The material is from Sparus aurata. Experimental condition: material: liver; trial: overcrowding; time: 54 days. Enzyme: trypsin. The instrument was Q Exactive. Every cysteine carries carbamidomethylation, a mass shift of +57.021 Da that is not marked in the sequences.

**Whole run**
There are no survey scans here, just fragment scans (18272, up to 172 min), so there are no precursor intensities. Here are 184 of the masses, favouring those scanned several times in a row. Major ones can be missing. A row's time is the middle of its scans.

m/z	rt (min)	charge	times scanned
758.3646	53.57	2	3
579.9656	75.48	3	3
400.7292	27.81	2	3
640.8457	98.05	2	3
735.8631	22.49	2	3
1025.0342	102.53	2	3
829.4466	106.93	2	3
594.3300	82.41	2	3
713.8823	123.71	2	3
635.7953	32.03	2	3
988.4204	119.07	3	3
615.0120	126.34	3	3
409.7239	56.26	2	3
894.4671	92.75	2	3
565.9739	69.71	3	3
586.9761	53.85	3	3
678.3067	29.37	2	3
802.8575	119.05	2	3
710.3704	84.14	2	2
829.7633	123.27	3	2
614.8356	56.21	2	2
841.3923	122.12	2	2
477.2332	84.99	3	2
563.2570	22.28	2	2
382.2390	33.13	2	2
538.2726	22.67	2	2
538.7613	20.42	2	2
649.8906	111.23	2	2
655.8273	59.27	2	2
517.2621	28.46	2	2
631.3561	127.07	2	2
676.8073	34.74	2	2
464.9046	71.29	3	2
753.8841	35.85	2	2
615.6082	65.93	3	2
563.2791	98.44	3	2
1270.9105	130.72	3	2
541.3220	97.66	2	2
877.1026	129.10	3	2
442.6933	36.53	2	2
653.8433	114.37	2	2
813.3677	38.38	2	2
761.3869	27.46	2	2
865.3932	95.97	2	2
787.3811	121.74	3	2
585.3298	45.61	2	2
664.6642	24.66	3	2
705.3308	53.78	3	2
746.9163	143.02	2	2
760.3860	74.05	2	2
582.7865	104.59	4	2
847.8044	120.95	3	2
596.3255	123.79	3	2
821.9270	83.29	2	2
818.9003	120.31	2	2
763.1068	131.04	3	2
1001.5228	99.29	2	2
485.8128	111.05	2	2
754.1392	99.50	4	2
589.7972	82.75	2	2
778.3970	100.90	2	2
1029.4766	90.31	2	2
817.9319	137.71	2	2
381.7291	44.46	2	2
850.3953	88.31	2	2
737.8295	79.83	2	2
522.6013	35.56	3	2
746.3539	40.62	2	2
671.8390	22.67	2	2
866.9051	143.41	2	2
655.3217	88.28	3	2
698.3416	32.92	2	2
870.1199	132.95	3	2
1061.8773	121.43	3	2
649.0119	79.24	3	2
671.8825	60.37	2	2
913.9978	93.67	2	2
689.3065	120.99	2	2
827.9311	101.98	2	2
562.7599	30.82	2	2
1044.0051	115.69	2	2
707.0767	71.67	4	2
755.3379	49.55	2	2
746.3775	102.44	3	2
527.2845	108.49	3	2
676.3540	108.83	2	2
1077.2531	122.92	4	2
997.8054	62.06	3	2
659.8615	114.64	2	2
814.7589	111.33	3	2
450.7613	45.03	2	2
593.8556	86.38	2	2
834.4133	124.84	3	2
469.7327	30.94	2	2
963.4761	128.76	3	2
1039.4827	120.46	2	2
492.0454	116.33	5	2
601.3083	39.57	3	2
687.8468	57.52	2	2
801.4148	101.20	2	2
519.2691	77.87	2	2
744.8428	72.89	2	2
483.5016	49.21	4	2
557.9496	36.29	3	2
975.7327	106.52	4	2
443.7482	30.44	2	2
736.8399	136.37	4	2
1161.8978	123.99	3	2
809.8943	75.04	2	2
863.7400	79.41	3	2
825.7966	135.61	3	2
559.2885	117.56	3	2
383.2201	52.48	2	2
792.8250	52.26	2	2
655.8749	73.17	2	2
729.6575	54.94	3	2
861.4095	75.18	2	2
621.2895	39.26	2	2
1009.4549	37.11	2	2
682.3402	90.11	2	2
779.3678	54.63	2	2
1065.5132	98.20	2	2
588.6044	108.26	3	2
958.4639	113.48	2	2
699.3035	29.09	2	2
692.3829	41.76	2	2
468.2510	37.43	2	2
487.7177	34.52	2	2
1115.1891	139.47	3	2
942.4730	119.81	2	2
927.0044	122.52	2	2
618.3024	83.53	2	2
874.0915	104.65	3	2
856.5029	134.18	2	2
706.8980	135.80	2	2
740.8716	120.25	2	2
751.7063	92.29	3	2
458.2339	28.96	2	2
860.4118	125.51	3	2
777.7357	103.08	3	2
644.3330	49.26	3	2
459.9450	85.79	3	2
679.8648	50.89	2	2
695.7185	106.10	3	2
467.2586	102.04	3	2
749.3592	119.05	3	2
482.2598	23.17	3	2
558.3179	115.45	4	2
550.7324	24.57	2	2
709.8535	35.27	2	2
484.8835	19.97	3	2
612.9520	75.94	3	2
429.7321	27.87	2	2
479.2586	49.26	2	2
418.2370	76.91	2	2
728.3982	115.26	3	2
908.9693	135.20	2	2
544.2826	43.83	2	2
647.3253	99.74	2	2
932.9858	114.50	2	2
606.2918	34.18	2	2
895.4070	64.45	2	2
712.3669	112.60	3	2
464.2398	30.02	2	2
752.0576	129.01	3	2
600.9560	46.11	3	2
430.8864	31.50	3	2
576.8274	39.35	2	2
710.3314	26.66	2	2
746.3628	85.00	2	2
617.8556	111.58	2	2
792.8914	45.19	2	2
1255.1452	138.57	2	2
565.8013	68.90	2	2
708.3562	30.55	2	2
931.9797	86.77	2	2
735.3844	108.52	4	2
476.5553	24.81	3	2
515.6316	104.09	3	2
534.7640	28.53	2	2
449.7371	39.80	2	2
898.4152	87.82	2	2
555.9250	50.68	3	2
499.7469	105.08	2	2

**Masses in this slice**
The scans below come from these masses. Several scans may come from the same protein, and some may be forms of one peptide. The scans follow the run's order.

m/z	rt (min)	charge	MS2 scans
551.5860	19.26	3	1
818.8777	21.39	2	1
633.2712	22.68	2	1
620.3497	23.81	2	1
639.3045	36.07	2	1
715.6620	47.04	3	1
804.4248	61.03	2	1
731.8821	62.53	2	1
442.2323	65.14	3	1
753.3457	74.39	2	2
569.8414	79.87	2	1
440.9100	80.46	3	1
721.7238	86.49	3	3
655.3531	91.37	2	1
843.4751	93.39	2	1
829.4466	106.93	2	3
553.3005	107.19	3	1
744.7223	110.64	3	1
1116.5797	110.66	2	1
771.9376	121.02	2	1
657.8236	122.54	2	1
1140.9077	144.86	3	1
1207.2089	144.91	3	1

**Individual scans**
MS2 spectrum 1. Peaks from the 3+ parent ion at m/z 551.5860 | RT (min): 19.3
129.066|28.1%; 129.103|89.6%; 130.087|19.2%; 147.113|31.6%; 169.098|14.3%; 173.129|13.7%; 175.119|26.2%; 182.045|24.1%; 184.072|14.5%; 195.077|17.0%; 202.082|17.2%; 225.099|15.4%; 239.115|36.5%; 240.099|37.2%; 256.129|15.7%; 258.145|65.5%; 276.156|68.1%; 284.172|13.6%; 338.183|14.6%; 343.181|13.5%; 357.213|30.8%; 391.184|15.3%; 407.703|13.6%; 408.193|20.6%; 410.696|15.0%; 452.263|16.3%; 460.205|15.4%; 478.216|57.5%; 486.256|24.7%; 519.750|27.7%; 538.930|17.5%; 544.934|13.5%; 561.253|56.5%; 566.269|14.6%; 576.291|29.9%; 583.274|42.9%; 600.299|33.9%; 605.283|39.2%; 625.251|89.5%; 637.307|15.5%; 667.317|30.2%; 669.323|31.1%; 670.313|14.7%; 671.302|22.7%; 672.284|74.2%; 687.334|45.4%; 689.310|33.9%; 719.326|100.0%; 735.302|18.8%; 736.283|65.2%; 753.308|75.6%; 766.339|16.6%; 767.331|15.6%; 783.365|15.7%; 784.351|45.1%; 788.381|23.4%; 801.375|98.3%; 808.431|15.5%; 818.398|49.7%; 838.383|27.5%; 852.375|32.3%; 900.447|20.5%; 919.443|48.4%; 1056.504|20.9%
Best match: KLDENSNVQM[Oxidation]SDEK
Assignment confidence: 99%
From: Cytochrome P450 1A1 (cyp1a1, O42457)
Identified fragments:
129.103: y1-18
130.087: y1-17
147.113: y1
184.072: int(NS-18)
202.082: int(NS)
258.145: y2-18
276.156: y2
357.213: b3
391.184: y3
460.205: y4-18
478.216: y4
486.256: b4
561.253: y5-64
583.274: b5-17
600.299: b5
625.251: y5
669.323: b6-18
687.334: b6
689.310: b12^2+
735.302: y6-18
736.283: y6-17
753.308: y6
783.365: b7-18
784.351: b7-17
788.381: y7-64
801.375: b7
852.375: y7
900.447: b8
Probable co-eluting peptide: QQLSHHTVNGCNVR (3+, m/z 550.60): y1 175.119, y5 605.283, y6 719.326, y7 818.398, y8 919.443, y9 1056.504

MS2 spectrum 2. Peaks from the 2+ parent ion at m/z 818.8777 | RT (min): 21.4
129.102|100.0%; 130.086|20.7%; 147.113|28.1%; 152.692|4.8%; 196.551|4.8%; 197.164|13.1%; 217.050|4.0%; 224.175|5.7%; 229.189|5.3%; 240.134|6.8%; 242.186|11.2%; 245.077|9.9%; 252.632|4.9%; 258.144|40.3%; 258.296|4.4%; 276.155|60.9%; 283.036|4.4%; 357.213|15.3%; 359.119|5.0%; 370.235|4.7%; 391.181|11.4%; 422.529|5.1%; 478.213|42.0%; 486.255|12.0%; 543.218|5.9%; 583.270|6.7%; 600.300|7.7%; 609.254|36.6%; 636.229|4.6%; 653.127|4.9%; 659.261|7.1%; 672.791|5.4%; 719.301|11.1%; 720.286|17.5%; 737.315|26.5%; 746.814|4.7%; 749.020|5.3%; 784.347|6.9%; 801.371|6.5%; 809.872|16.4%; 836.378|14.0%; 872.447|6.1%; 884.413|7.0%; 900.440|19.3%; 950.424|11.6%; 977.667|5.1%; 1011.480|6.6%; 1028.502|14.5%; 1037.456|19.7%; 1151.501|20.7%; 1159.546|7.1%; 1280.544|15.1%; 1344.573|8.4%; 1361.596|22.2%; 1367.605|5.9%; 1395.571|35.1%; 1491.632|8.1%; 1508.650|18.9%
Compared with scan 1, the neutral mass is about 16.00 Da lighter. The peaks in common include scan 1's b4, b5, b7, b8, y1, y2, y3 and y4. Moved by the same mass: scan 1's y5 to 609.254, y6 to 737.315, y7 to 836.378.
Best match: KLDENSNVQMSDEK
Assignment confidence: 99%
From: Cytochrome P450 1A1 (cyp1a1, O42457)
Identified fragments:
129.102: y1-18
130.086: y1-17
147.113: y1
224.175: b2-18
242.186: b2
245.077: int(DE)
258.144: y2-18
276.155: y2
357.213: b3
359.119: int(DEN)
391.181: y3
478.213: y4
486.255: b4
583.270: b5-17
600.300: b5
609.254: y5
672.791: b12-17^2+
719.301: y6-18
720.286: y6-17
737.315: y6
784.347: b7-17
801.371: b7
809.872: p-18^2+
836.378: y7
872.447: a8
900.440: b8
950.424: y8
1011.480: b9-17
1028.502: b9
1037.456: y9
1151.501: y10
1159.546: b10
1280.544: y11
1344.573: b12-17
1361.596: b12
1395.571: y12
1491.632: y13-17
1508.650: y13

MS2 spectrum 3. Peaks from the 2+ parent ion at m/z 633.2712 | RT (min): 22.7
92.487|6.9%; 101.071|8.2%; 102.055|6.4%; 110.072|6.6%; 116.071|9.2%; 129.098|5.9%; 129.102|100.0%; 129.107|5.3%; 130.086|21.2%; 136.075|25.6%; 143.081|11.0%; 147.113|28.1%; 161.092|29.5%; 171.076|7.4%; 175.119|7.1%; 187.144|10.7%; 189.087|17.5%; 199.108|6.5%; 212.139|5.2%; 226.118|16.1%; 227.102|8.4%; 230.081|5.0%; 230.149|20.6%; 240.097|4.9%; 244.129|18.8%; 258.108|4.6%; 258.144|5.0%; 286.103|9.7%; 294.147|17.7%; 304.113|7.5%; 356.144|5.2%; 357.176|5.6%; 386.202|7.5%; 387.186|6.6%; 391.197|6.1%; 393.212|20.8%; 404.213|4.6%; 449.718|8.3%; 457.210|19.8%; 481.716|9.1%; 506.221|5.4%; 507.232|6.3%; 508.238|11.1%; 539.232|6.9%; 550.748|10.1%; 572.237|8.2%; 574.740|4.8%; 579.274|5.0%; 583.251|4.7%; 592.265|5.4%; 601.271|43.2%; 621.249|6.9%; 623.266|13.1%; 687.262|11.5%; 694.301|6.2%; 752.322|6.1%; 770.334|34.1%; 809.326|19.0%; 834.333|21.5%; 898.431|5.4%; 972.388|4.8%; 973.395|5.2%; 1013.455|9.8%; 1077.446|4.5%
Best match: TSDKFDDYM[Oxidation]K
Assignment confidence: 99%
From: Cellular retinoic acid-binding protein 1 (H-FABP, M9P0N9)
Identified fragments:
129.102: y1-18
130.086: y1-17
136.075: immonium Y
147.113: y1
161.092: a2
171.076: b2-18
189.087: b2
230.149: y2-64
286.103: b3-18
294.147: y2
304.113: b3
391.197: int(DKF)
393.212: y3-64
449.718: y7-64^2+
457.210: y3
481.716: y7^2+
506.221: int(DKFD)
507.232: y8-64^2+
508.238: y4-64
539.232: y8^2+
572.237: y4
579.274: b5
601.271: p-64^2+
623.266: y5-64
687.262: y5
694.301: b6
770.334: y6-64
809.326: b7
834.333: y6
898.431: y7-64
972.388: b8
973.395: b8 isotope
1013.455: y8-64
1077.446: y8

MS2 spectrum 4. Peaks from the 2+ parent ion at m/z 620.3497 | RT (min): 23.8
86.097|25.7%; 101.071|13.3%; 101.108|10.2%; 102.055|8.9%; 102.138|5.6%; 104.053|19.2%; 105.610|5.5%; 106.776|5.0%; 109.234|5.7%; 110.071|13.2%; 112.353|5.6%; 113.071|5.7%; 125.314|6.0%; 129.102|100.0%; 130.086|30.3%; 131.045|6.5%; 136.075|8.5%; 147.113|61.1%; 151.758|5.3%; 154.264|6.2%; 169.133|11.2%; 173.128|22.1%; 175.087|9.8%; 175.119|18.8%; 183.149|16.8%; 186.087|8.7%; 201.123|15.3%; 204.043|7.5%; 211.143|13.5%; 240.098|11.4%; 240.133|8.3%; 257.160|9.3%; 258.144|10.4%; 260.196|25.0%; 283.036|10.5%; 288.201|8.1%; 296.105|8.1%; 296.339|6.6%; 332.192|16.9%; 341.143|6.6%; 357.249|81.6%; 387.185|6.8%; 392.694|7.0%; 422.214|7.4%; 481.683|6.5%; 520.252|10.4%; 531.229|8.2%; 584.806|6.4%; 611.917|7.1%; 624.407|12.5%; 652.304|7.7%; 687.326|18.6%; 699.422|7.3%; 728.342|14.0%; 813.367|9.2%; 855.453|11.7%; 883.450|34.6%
Best match: KEETQAPVPLK
Assignment confidence: 99%
From: SERPINE1 mRNA binding protein 1a (SERBP1, A0A671W122)
Identified fragments:
86.097: immonium L/I
101.071: immonium Q
101.108: a1
102.055: immonium E
129.102: y1-18
130.086: y1-17
147.113: y1
240.133: b2-18
258.144: b2
260.196: y2
357.249: y3
387.185: b3
392.694: b7^2+
624.407: y6
687.326: b6
855.453: a8
883.450: b8

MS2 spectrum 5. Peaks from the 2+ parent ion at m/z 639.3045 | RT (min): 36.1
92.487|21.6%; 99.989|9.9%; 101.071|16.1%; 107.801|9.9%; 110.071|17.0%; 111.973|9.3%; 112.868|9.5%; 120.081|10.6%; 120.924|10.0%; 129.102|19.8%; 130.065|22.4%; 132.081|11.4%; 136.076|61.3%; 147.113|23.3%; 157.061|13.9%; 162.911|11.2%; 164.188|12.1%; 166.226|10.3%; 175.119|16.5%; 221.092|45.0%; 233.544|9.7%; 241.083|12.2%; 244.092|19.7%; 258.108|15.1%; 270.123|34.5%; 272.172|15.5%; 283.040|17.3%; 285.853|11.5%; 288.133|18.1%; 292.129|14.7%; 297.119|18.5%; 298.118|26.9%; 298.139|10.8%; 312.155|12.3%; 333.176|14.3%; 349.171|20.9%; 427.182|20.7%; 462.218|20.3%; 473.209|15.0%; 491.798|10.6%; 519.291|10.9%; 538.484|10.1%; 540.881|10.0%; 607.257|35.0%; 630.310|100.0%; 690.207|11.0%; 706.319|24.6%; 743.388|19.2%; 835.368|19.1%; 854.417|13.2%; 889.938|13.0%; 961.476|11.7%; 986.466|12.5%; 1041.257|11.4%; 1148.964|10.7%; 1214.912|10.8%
Best match: YGANELPAEEGK
Assignment confidence: 99%
From: Calcium-transporting ATPase (ATP2A2, A0A671UQP5)
Identified fragments:
129.102: y1-18
136.076: immonium Y
147.113: y1
221.092: b2
292.129: b3
298.139: int(PAE)
333.176: y3
427.182: int(PAEE)
462.218: y4
630.310: y6
743.388: y7
854.417: y8-18
Probable co-eluting peptide: EWQEVEESDK (2+, m/z 639.78): y3 349.171, y5 607.257, y6 706.319, y7 835.368

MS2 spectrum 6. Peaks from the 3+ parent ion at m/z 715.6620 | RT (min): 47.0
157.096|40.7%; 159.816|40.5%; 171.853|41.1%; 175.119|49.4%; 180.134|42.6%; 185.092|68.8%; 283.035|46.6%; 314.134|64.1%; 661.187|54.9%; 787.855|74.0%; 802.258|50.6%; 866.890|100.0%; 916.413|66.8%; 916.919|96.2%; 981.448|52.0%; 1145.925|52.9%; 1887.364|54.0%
Best match: SPEVSAGEDQDDAARLEAER
Assignment confidence: 90%
From: Caldesmon 1b (A0A671WYI9)
Identified fragments:
157.096: a2
175.119: y1
185.092: b2
314.134: b3
787.855: y14^2+
866.890: y16^2+
916.413: y17^2+
916.919: y17^2+ isotope

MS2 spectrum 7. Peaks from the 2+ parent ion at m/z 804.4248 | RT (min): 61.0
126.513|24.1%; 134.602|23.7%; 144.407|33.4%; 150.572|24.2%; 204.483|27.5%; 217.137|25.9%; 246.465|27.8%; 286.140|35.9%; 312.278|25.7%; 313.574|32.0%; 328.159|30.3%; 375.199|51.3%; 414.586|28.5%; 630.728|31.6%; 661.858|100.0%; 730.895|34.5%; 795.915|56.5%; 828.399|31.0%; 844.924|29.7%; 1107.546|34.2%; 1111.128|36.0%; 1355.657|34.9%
Best match: LGDVVSTRLYERAE
Assignment confidence: 60%
From: Cellular retinoic acid-binding protein 1 (H-FABP, M9P0N9), if the peptide is right
Identified fragments:
286.140: b3
375.199: y3
661.858: y11^2+
730.895: b13^2+
795.915: p-17^2+
1107.546: y9-17

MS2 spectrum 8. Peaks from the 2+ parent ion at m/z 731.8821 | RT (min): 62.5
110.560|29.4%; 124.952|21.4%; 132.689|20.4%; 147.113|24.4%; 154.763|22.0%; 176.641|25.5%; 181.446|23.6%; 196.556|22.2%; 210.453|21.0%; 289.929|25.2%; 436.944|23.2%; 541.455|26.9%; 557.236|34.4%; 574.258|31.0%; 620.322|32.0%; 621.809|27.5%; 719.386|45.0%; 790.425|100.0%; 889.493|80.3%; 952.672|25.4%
Best match: MTNNLVAVTGSEVK
Assignment confidence: 90%
From: Vitellogenin domain-containing protein (apobb.1, A0A671W882)
Identified fragments:
147.113: y1
557.236: b5-17
574.258: b5
620.322: y6
719.386: y7
790.425: y8
889.493: y9

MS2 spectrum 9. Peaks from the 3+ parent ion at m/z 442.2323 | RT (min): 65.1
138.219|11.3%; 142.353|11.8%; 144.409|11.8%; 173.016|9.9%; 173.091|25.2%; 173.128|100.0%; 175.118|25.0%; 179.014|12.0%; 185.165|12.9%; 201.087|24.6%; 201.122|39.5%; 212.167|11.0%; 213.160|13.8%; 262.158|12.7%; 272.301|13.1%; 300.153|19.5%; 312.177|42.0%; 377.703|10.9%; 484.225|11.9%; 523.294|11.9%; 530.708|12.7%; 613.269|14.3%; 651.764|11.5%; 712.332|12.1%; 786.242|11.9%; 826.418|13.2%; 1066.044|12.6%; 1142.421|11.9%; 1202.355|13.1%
Best match: SLAEVLVEGDHR
Assignment confidence: 99%
From: Uncharacterized oxidoreductase YjmC-like (LOC115587339, A0A671UD72)
Identified fragments:
173.091: int(AE-28)
173.128: a2
175.118: y1
185.165: int(VL-28)
201.087: int(AE)
201.122: b2
213.160: int(VL)
300.153: int(AEV)
312.177: y2
484.225: y4
613.269: y5
712.332: y6

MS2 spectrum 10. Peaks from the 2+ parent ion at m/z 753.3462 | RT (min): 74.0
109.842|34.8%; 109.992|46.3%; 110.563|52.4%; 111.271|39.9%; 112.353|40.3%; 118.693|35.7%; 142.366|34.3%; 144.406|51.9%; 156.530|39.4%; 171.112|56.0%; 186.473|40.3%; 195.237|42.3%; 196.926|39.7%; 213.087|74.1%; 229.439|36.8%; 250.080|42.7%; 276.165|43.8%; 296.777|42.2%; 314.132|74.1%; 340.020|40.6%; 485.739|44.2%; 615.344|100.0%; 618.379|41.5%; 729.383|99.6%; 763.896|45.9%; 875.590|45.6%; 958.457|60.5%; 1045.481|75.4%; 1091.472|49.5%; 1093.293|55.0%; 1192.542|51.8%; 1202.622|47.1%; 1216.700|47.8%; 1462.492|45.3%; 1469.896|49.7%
Best match: TPDFSNDNPLETR
Assignment confidence: 99%
From: Sodium/potassium-transporting ATPase subunit alpha (ATP1A1, A0A671YXN3)
Identified fragments:
171.112: a2
276.165: y2
314.132: b3
615.344: y5
729.383: y6
958.457: y8
1045.481: y9
1192.542: y10

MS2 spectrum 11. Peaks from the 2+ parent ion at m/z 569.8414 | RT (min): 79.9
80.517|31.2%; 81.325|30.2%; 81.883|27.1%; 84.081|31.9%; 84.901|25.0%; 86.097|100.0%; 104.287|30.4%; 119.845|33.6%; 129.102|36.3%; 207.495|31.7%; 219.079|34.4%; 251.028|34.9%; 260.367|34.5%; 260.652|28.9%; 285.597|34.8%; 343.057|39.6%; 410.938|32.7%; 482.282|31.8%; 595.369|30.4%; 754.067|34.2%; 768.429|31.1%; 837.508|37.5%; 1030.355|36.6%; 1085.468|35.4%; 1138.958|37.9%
Best match: MSVLLLHGIR
Assignment confidence: 90%
From: Putative protein-lysine deacylase ABHD14B (ABHD14B, A0A671W9Q2)
Identified fragments:
86.097: immonium L/I
219.079: b2
482.282: y4
595.369: y5

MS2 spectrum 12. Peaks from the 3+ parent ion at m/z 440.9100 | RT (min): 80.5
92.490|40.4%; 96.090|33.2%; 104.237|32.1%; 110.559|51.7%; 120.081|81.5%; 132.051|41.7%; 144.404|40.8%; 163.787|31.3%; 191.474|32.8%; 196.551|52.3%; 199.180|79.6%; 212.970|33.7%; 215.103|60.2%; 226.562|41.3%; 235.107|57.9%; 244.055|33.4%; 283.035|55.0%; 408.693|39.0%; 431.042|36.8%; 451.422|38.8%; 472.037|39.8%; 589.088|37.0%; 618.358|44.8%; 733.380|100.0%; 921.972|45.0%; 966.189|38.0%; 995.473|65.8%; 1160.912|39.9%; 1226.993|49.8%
Best match: LLVDFDSDRLK
Assignment confidence: 90%
From: protein-glutamine gamma-glutamyltransferase (tgm2l, A0A671VEC6)
Identified fragments:
120.081: immonium F
199.180: a2
618.358: y5
733.380: y6
995.473: y8

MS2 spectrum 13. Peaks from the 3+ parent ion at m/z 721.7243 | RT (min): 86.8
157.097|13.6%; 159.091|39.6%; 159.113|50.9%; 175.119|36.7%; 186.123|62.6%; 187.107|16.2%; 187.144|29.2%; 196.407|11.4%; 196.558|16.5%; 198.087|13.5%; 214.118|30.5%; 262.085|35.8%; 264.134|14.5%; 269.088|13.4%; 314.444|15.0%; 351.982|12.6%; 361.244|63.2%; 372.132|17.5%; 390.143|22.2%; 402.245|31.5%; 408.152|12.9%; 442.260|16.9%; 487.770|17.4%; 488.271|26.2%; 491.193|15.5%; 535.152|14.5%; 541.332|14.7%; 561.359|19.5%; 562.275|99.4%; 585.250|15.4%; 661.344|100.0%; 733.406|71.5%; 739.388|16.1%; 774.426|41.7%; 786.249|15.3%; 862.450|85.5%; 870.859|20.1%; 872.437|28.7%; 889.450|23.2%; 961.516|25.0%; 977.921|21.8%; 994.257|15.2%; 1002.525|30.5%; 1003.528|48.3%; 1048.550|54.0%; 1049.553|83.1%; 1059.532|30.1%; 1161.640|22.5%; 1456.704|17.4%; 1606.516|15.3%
Best match: VGGM[Oxidation]TKPTTLISVEGDTVTLK
Assignment confidence: 99%
From: Cellular retinoic acid-binding protein 1 (H-FABP, M9P0N9)
Identified fragments:
157.097: b2
186.123: a3
214.118: b3
262.085: int(GGM[Oxidation])
361.244: y3
561.359: y5
733.406: y7
862.450: y8
889.450: b9
961.516: y9
1002.525: b10
1048.550: y10
1161.640: y11

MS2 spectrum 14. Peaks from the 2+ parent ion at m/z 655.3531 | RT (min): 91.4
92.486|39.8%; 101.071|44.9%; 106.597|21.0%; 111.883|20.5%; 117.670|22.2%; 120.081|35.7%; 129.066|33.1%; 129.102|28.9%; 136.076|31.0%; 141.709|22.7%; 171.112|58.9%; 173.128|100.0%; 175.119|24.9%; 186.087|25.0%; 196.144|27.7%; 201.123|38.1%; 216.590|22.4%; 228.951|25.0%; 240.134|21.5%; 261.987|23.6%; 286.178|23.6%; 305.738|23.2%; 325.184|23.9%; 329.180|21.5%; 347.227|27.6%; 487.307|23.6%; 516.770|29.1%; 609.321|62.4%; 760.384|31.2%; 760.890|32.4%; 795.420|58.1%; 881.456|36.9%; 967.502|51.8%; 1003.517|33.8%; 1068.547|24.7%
Best match: LGATTASVFDSLK
Assignment confidence: 99%
From: Vitellogenin domain-containing protein (apobb.1, A0A671W882)
Identified fragments:
120.081: immonium F
129.102: y1-18
171.112: b2
325.184: b4-18
347.227: y3
609.321: y5
795.420: y7
967.502: y9
1068.547: y10

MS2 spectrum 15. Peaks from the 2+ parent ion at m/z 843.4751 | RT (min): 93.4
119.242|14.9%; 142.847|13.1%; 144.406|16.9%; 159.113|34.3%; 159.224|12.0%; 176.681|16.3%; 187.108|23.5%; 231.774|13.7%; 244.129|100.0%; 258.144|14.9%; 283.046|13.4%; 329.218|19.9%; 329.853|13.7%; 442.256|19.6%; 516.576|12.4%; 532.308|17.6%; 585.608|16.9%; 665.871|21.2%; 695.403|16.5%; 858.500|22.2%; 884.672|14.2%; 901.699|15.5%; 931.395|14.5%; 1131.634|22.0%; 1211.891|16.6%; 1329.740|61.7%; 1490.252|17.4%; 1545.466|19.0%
Best match: SVGLPTSSVNLVAGTGVK
Assignment confidence: 90%
From: Bactericidal permeability-increasing protein (LOC115583869, A0A671Z349)
Identified fragments:
159.113: a2
187.108: b2
244.129: b3
258.144: int(TGV)
532.308: y6
858.500: y9
1131.634: y12
1329.740: y14

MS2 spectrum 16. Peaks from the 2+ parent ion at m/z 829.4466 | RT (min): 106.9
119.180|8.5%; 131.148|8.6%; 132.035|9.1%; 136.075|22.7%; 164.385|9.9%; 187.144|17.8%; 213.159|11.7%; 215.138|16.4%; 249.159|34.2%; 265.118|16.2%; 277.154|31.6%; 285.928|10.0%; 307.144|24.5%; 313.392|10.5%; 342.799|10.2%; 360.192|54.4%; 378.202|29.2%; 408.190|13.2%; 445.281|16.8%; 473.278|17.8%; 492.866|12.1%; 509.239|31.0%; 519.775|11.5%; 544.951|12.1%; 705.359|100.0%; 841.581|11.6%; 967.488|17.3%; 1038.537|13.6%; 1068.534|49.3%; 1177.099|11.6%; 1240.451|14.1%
Best match: LYTLVTYVPVTTCK
Assignment confidence: 99%
From: Large ribosomal subunit protein eL31 (RPL31, A0A671WEN6)
Identified fragments:
136.075: immonium Y
187.144: int(TL-28)
213.159: int(LV)
215.138: int(TL)
249.159: a2
265.118: int(YT)
277.154: b2
307.144: y2
360.192: b3-18
378.202: b3
408.190: y3
473.278: b4-18
509.239: y4
705.359: y6
967.488: y8
1068.534: y9

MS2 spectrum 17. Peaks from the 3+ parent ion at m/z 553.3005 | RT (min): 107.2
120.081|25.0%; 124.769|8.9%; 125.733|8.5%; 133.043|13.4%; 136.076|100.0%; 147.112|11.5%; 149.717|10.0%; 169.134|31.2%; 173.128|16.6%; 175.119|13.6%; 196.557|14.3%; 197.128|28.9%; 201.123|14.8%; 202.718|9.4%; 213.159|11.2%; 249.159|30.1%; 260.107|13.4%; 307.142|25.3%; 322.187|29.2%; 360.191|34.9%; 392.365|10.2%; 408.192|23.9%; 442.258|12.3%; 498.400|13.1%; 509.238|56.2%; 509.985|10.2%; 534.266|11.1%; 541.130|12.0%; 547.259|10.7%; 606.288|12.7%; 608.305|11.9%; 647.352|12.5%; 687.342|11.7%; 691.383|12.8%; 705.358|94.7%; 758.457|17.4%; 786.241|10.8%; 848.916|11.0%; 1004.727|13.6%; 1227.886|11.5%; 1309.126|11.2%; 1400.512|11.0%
The same neutral mass as scan 16, at another charge and at about the same time. The peaks in common include scan 16's y2, y3, y4 and y6.
Best match: LYTLVTYVPVTTCK
Assignment confidence: 99%
From: Large ribosomal subunit protein eL31 (RPL31, A0A671WEN6)
Identified fragments:
133.043: immonium C(cam)
136.076: immonium Y
147.112: y1
169.134: int(VP-28)
173.128: int(VT-28)
197.128: int(VP)
201.123: int(VT)
213.159: int(LV)
249.159: a2
307.142: y2
360.191: b3-18
408.192: y3
509.238: y4
608.305: y5
687.342: y6-18
705.358: y6

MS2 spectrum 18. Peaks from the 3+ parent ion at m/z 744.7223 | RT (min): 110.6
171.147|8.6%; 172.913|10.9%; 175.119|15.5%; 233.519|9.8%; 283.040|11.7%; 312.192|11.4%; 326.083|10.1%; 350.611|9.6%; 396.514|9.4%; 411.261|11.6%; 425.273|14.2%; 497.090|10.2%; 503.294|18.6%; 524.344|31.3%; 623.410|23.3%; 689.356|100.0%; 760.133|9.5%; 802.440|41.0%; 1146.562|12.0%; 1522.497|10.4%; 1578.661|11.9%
Best match: VPTLIVYGDQDTQLGEQSLR
Assignment confidence: 90%
From: Putative protein-lysine deacylase ABHD14B (ABHD14B, A0A671W9Q2)
Identified fragments:
175.119: y1
312.192: int(PTL)
411.261: b4
425.273: int(PTLI)
503.294: y4
524.344: b5
623.410: b6
689.356: y6
802.440: y7
1146.562: y10

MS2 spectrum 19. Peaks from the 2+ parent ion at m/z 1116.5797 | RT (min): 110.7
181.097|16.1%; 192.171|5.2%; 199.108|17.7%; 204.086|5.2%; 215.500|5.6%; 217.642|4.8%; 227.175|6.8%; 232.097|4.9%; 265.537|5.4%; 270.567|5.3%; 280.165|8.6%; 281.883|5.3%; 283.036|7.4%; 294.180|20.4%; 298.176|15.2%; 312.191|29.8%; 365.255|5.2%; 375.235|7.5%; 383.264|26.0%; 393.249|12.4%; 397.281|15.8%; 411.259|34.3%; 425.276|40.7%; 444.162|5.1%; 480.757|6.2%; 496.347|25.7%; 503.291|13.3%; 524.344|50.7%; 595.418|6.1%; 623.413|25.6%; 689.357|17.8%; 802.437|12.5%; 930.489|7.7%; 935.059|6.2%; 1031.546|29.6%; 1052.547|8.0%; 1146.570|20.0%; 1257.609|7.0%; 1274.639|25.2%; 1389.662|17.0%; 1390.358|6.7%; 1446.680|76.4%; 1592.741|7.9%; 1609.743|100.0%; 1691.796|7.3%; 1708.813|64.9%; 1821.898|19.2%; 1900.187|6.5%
The same neutral mass as scan 18, at another charge and at about the same time. Shared peaks include scan 18's b4, b5, b6, y4, y6, y7 and y10.
Best match: VPTLIVYGDQDTQLGEQSLR
Assignment confidence: 99%
From: Putative protein-lysine deacylase ABHD14B (ABHD14B, A0A671W9Q2)
Identified fragments:
181.097: int(PT-18)
199.108: int(PT)
227.175: int(LI)
280.165: b3-18
294.180: int(PTL-18)
298.176: b3
312.191: int(PTL)
375.235: y3
383.264: a4
393.249: b4-18
411.259: b4
425.276: int(PTLI)
496.347: a5
503.291: y4
524.344: b5
595.418: a6
623.413: b6
689.357: y6
802.437: y7
930.489: y8
1031.546: y9
1146.570: y10
1257.609: y11-17
1274.639: y11
1389.662: y12
1446.680: y13
1609.743: y14
1691.796: y15-17
1708.813: y15
1821.898: y16

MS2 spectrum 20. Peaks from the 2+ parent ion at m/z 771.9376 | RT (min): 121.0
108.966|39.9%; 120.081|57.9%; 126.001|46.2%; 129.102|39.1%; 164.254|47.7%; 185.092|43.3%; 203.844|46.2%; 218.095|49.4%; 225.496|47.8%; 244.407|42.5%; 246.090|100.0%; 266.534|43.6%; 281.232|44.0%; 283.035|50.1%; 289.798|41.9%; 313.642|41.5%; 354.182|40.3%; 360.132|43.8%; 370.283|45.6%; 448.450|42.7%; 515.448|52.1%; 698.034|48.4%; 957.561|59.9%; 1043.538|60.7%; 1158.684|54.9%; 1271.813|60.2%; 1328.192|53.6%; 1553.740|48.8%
Best match: NMNLLNTQLQILK
Assignment confidence: 90%
From: Bactericidal permeability-increasing protein (LOC115583869, A0A671Z349)
Identified fragments:
129.102: y1-18
218.095: a2
246.090: b2
360.132: b3
957.561: y8

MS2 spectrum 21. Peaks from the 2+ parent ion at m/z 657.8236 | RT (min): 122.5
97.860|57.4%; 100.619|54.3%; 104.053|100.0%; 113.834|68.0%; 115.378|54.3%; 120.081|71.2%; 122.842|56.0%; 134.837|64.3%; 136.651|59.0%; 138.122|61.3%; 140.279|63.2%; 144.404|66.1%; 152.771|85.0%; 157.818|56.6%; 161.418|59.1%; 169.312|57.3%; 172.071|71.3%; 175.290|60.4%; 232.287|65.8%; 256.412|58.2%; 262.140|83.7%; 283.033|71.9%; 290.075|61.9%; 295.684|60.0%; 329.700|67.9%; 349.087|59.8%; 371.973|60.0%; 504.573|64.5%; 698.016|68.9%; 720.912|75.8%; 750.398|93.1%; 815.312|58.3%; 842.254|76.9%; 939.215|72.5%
Best match: GNMYVFDIIDK
Assignment confidence: 90%
From: Carnitine O-palmitoyltransferase 2, mitochondrial (CPT2, A0A671UYL3)
Identified fragments:
104.053: immonium M
120.081: immonium F
172.071: b2
262.140: y2
750.398: y6

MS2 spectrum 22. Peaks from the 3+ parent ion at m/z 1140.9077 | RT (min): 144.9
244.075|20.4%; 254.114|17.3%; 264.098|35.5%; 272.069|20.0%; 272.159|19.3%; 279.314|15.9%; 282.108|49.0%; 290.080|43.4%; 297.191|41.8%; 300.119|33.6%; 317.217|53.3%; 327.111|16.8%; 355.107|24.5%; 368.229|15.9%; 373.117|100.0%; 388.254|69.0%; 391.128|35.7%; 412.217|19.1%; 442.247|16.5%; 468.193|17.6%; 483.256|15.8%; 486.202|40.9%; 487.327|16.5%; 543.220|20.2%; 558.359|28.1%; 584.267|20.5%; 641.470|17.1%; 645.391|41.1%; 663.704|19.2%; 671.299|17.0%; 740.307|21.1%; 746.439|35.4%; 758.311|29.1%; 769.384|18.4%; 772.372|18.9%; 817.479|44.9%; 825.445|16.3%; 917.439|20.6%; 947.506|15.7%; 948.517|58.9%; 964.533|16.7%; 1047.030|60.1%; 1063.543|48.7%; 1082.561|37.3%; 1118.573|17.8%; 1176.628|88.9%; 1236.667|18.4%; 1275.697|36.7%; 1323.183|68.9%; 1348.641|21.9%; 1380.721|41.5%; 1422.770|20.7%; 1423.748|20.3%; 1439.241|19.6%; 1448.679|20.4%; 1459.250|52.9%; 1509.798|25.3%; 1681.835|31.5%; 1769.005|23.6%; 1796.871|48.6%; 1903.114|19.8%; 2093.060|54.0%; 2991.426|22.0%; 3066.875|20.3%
Best match: ECTLGTNPISLAAPAKDGDSFVLDMATSAVALGK
Assignment confidence: 99%
From: Uncharacterized oxidoreductase YjmC-like (LOC115587339, A0A671UD72)
Identified fragments:
272.069: b2-18
272.159: int(TLG)
290.080: b2
297.191: int(PAK)
317.217: y3
368.229: int(APAK)
373.117: b3-18
388.254: y4
391.128: b3
412.217: int(NPIS)
486.202: b4-18
487.327: y5
543.220: b5-18
558.359: y6
584.267: int(PAKDGD)
645.391: y7
746.439: y8
758.311: b7-18
817.479: y9
948.517: y10
1047.030: y21^2+
1063.543: y11
1082.561: y22^2+
1176.628: y12
1275.697: y13
1323.183: y27^2+
1422.770: y14
1459.250: y30^2+
1509.798: y15
1681.835: y17
1796.871: b18
2093.060: y21

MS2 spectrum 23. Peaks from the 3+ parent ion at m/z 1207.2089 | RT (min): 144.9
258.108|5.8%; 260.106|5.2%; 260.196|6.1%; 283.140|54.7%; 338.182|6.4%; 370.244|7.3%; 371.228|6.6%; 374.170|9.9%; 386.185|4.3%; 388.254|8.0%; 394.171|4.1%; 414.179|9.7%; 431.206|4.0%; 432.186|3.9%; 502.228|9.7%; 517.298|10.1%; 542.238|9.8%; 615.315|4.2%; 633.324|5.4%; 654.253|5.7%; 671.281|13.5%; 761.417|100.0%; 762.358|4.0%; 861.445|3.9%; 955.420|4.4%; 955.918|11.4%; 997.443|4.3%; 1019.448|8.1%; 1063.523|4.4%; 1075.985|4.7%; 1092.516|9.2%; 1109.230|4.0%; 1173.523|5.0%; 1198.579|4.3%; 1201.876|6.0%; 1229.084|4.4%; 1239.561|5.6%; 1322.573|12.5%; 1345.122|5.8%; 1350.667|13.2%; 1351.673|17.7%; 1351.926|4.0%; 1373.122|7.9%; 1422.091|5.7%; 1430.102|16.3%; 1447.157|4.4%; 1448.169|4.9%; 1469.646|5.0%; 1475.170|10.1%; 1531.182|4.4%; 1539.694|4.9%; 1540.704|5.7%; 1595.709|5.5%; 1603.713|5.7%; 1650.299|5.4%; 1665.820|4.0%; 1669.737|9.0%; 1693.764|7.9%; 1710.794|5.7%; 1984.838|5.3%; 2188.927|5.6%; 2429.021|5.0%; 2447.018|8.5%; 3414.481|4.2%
Best match: PGQMQEGFGCAITNRFDQLFDDESDPFEQLK
Assignment confidence: 99%
From: SERPINE1 mRNA binding protein 1a (SERBP1, A0A671W122)
Identified fragments:
258.108: int(QE)
260.106: int(QM)
260.196: y2
283.140: b3
370.244: y3-18
371.228: y3-17
374.170: int(PFE)
386.185: a4
388.254: y3
414.179: b4
502.228: int(PFEQ)
517.298: y4
542.238: b5
615.315: int(PFEQL)
654.253: b6-17
671.281: b6
761.417: y6
955.420: b17^2+
1019.448: b18^2+
1075.985: b19^2+
1092.516: y9
1229.084: y20^2+
1322.573: y11
1373.122: y23^2+
1430.102: b25^2+
1469.646: y12
1475.170: y25^2+
1531.182: y26-17^2+
1539.694: y26^2+
1603.713: y27^2+
1693.764: y14-17
1710.794: y14

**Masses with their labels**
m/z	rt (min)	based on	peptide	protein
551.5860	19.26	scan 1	KLDENSNVQM[Oxidation]SDEK	cyp1a1
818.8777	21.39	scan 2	KLDENSNVQMSDEK	cyp1a1
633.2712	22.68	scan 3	TSDKFDDYM[Oxidation]K	H-FABP
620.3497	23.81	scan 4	KEETQAPVPLK	SERBP1
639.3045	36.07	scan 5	YGANELPAEEGK	ATP2A2
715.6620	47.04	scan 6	SPEVSAGEDQDDAARLEAER	Caldesmon 1b (A0A671WYI9)
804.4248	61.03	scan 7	LGDVVSTRLYERAE (uncertain)	H-FABP, if the peptide is right
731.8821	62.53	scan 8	MTNNLVAVTGSEVK	apobb.1
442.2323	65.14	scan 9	SLAEVLVEGDHR	Uncharacterized oxidoreductase YjmC-like (A0A671UD72)
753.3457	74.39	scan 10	TPDFSNDNPLETR	ATP1A1
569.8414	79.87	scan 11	MSVLLLHGIR	ABHD14B
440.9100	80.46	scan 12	LLVDFDSDRLK	tgm2l
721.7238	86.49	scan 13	VGGM[Oxidation]TKPTTLISVEGDTVTLK	H-FABP
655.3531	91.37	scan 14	LGATTASVFDSLK	apobb.1
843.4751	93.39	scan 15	SVGLPTSSVNLVAGTGVK	Bactericidal permeability-increasing protein (A0A671Z349)
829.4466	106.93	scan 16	LYTLVTYVPVTTCK	RPL31
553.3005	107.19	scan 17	LYTLVTYVPVTTCK	RPL31
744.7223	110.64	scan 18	VPTLIVYGDQDTQLGEQSLR	ABHD14B
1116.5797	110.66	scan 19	VPTLIVYGDQDTQLGEQSLR	ABHD14B
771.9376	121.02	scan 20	NMNLLNTQLQILK	Bactericidal permeability-increasing protein (A0A671Z349)
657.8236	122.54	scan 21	GNMYVFDIIDK	CPT2
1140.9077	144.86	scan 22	ECTLGTNPISLAAPAKDGDSFVLDMATSAVALGK	Uncharacterized oxidoreductase YjmC-like (A0A671UD72)
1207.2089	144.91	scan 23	PGQMQEGFGCAITNRFDQLFDDESDPFEQLK	SERBP1

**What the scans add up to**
- Scans 3 and 13: 2 peptides of Cellular retinoic acid-binding protein 1 (H-FABP, M9P0N9). These scans cover residues 13-22 and 33-53 of its 133 residues. Scan 7 may belong here too.
- Scans 4 and 23: 2 peptides of SERPINE1 mRNA binding protein 1a (SERBP1, A0A671W122). These scans cover residues 2-32 and 73-83 of its 406 residues.
- Scans 8 and 14: 2 peptides of Vitellogenin domain-containing protein (apobb.1, A0A671W882). These scans cover residues 900-913 and 3062-3074 of its 3768 residues.
- Scans 9 and 22: 2 peptides of Uncharacterized oxidoreductase YjmC-like (LOC115587339, A0A671UD72). These scans cover residues 31-42 and 154-187 of its 362 residues.
- Scans 11, 18 and 19: 2 peptides of Putative protein-lysine deacylase ABHD14B (ABHD14B, A0A671W9Q2). These scans cover residues 34-43 and 153-172 of its 331 residues.
- Scans 15 and 20: 2 peptides of Bactericidal permeability-increasing protein (LOC115583869, A0A671Z349). These scans cover residues 78-95 and 446-458 of its 471 residues.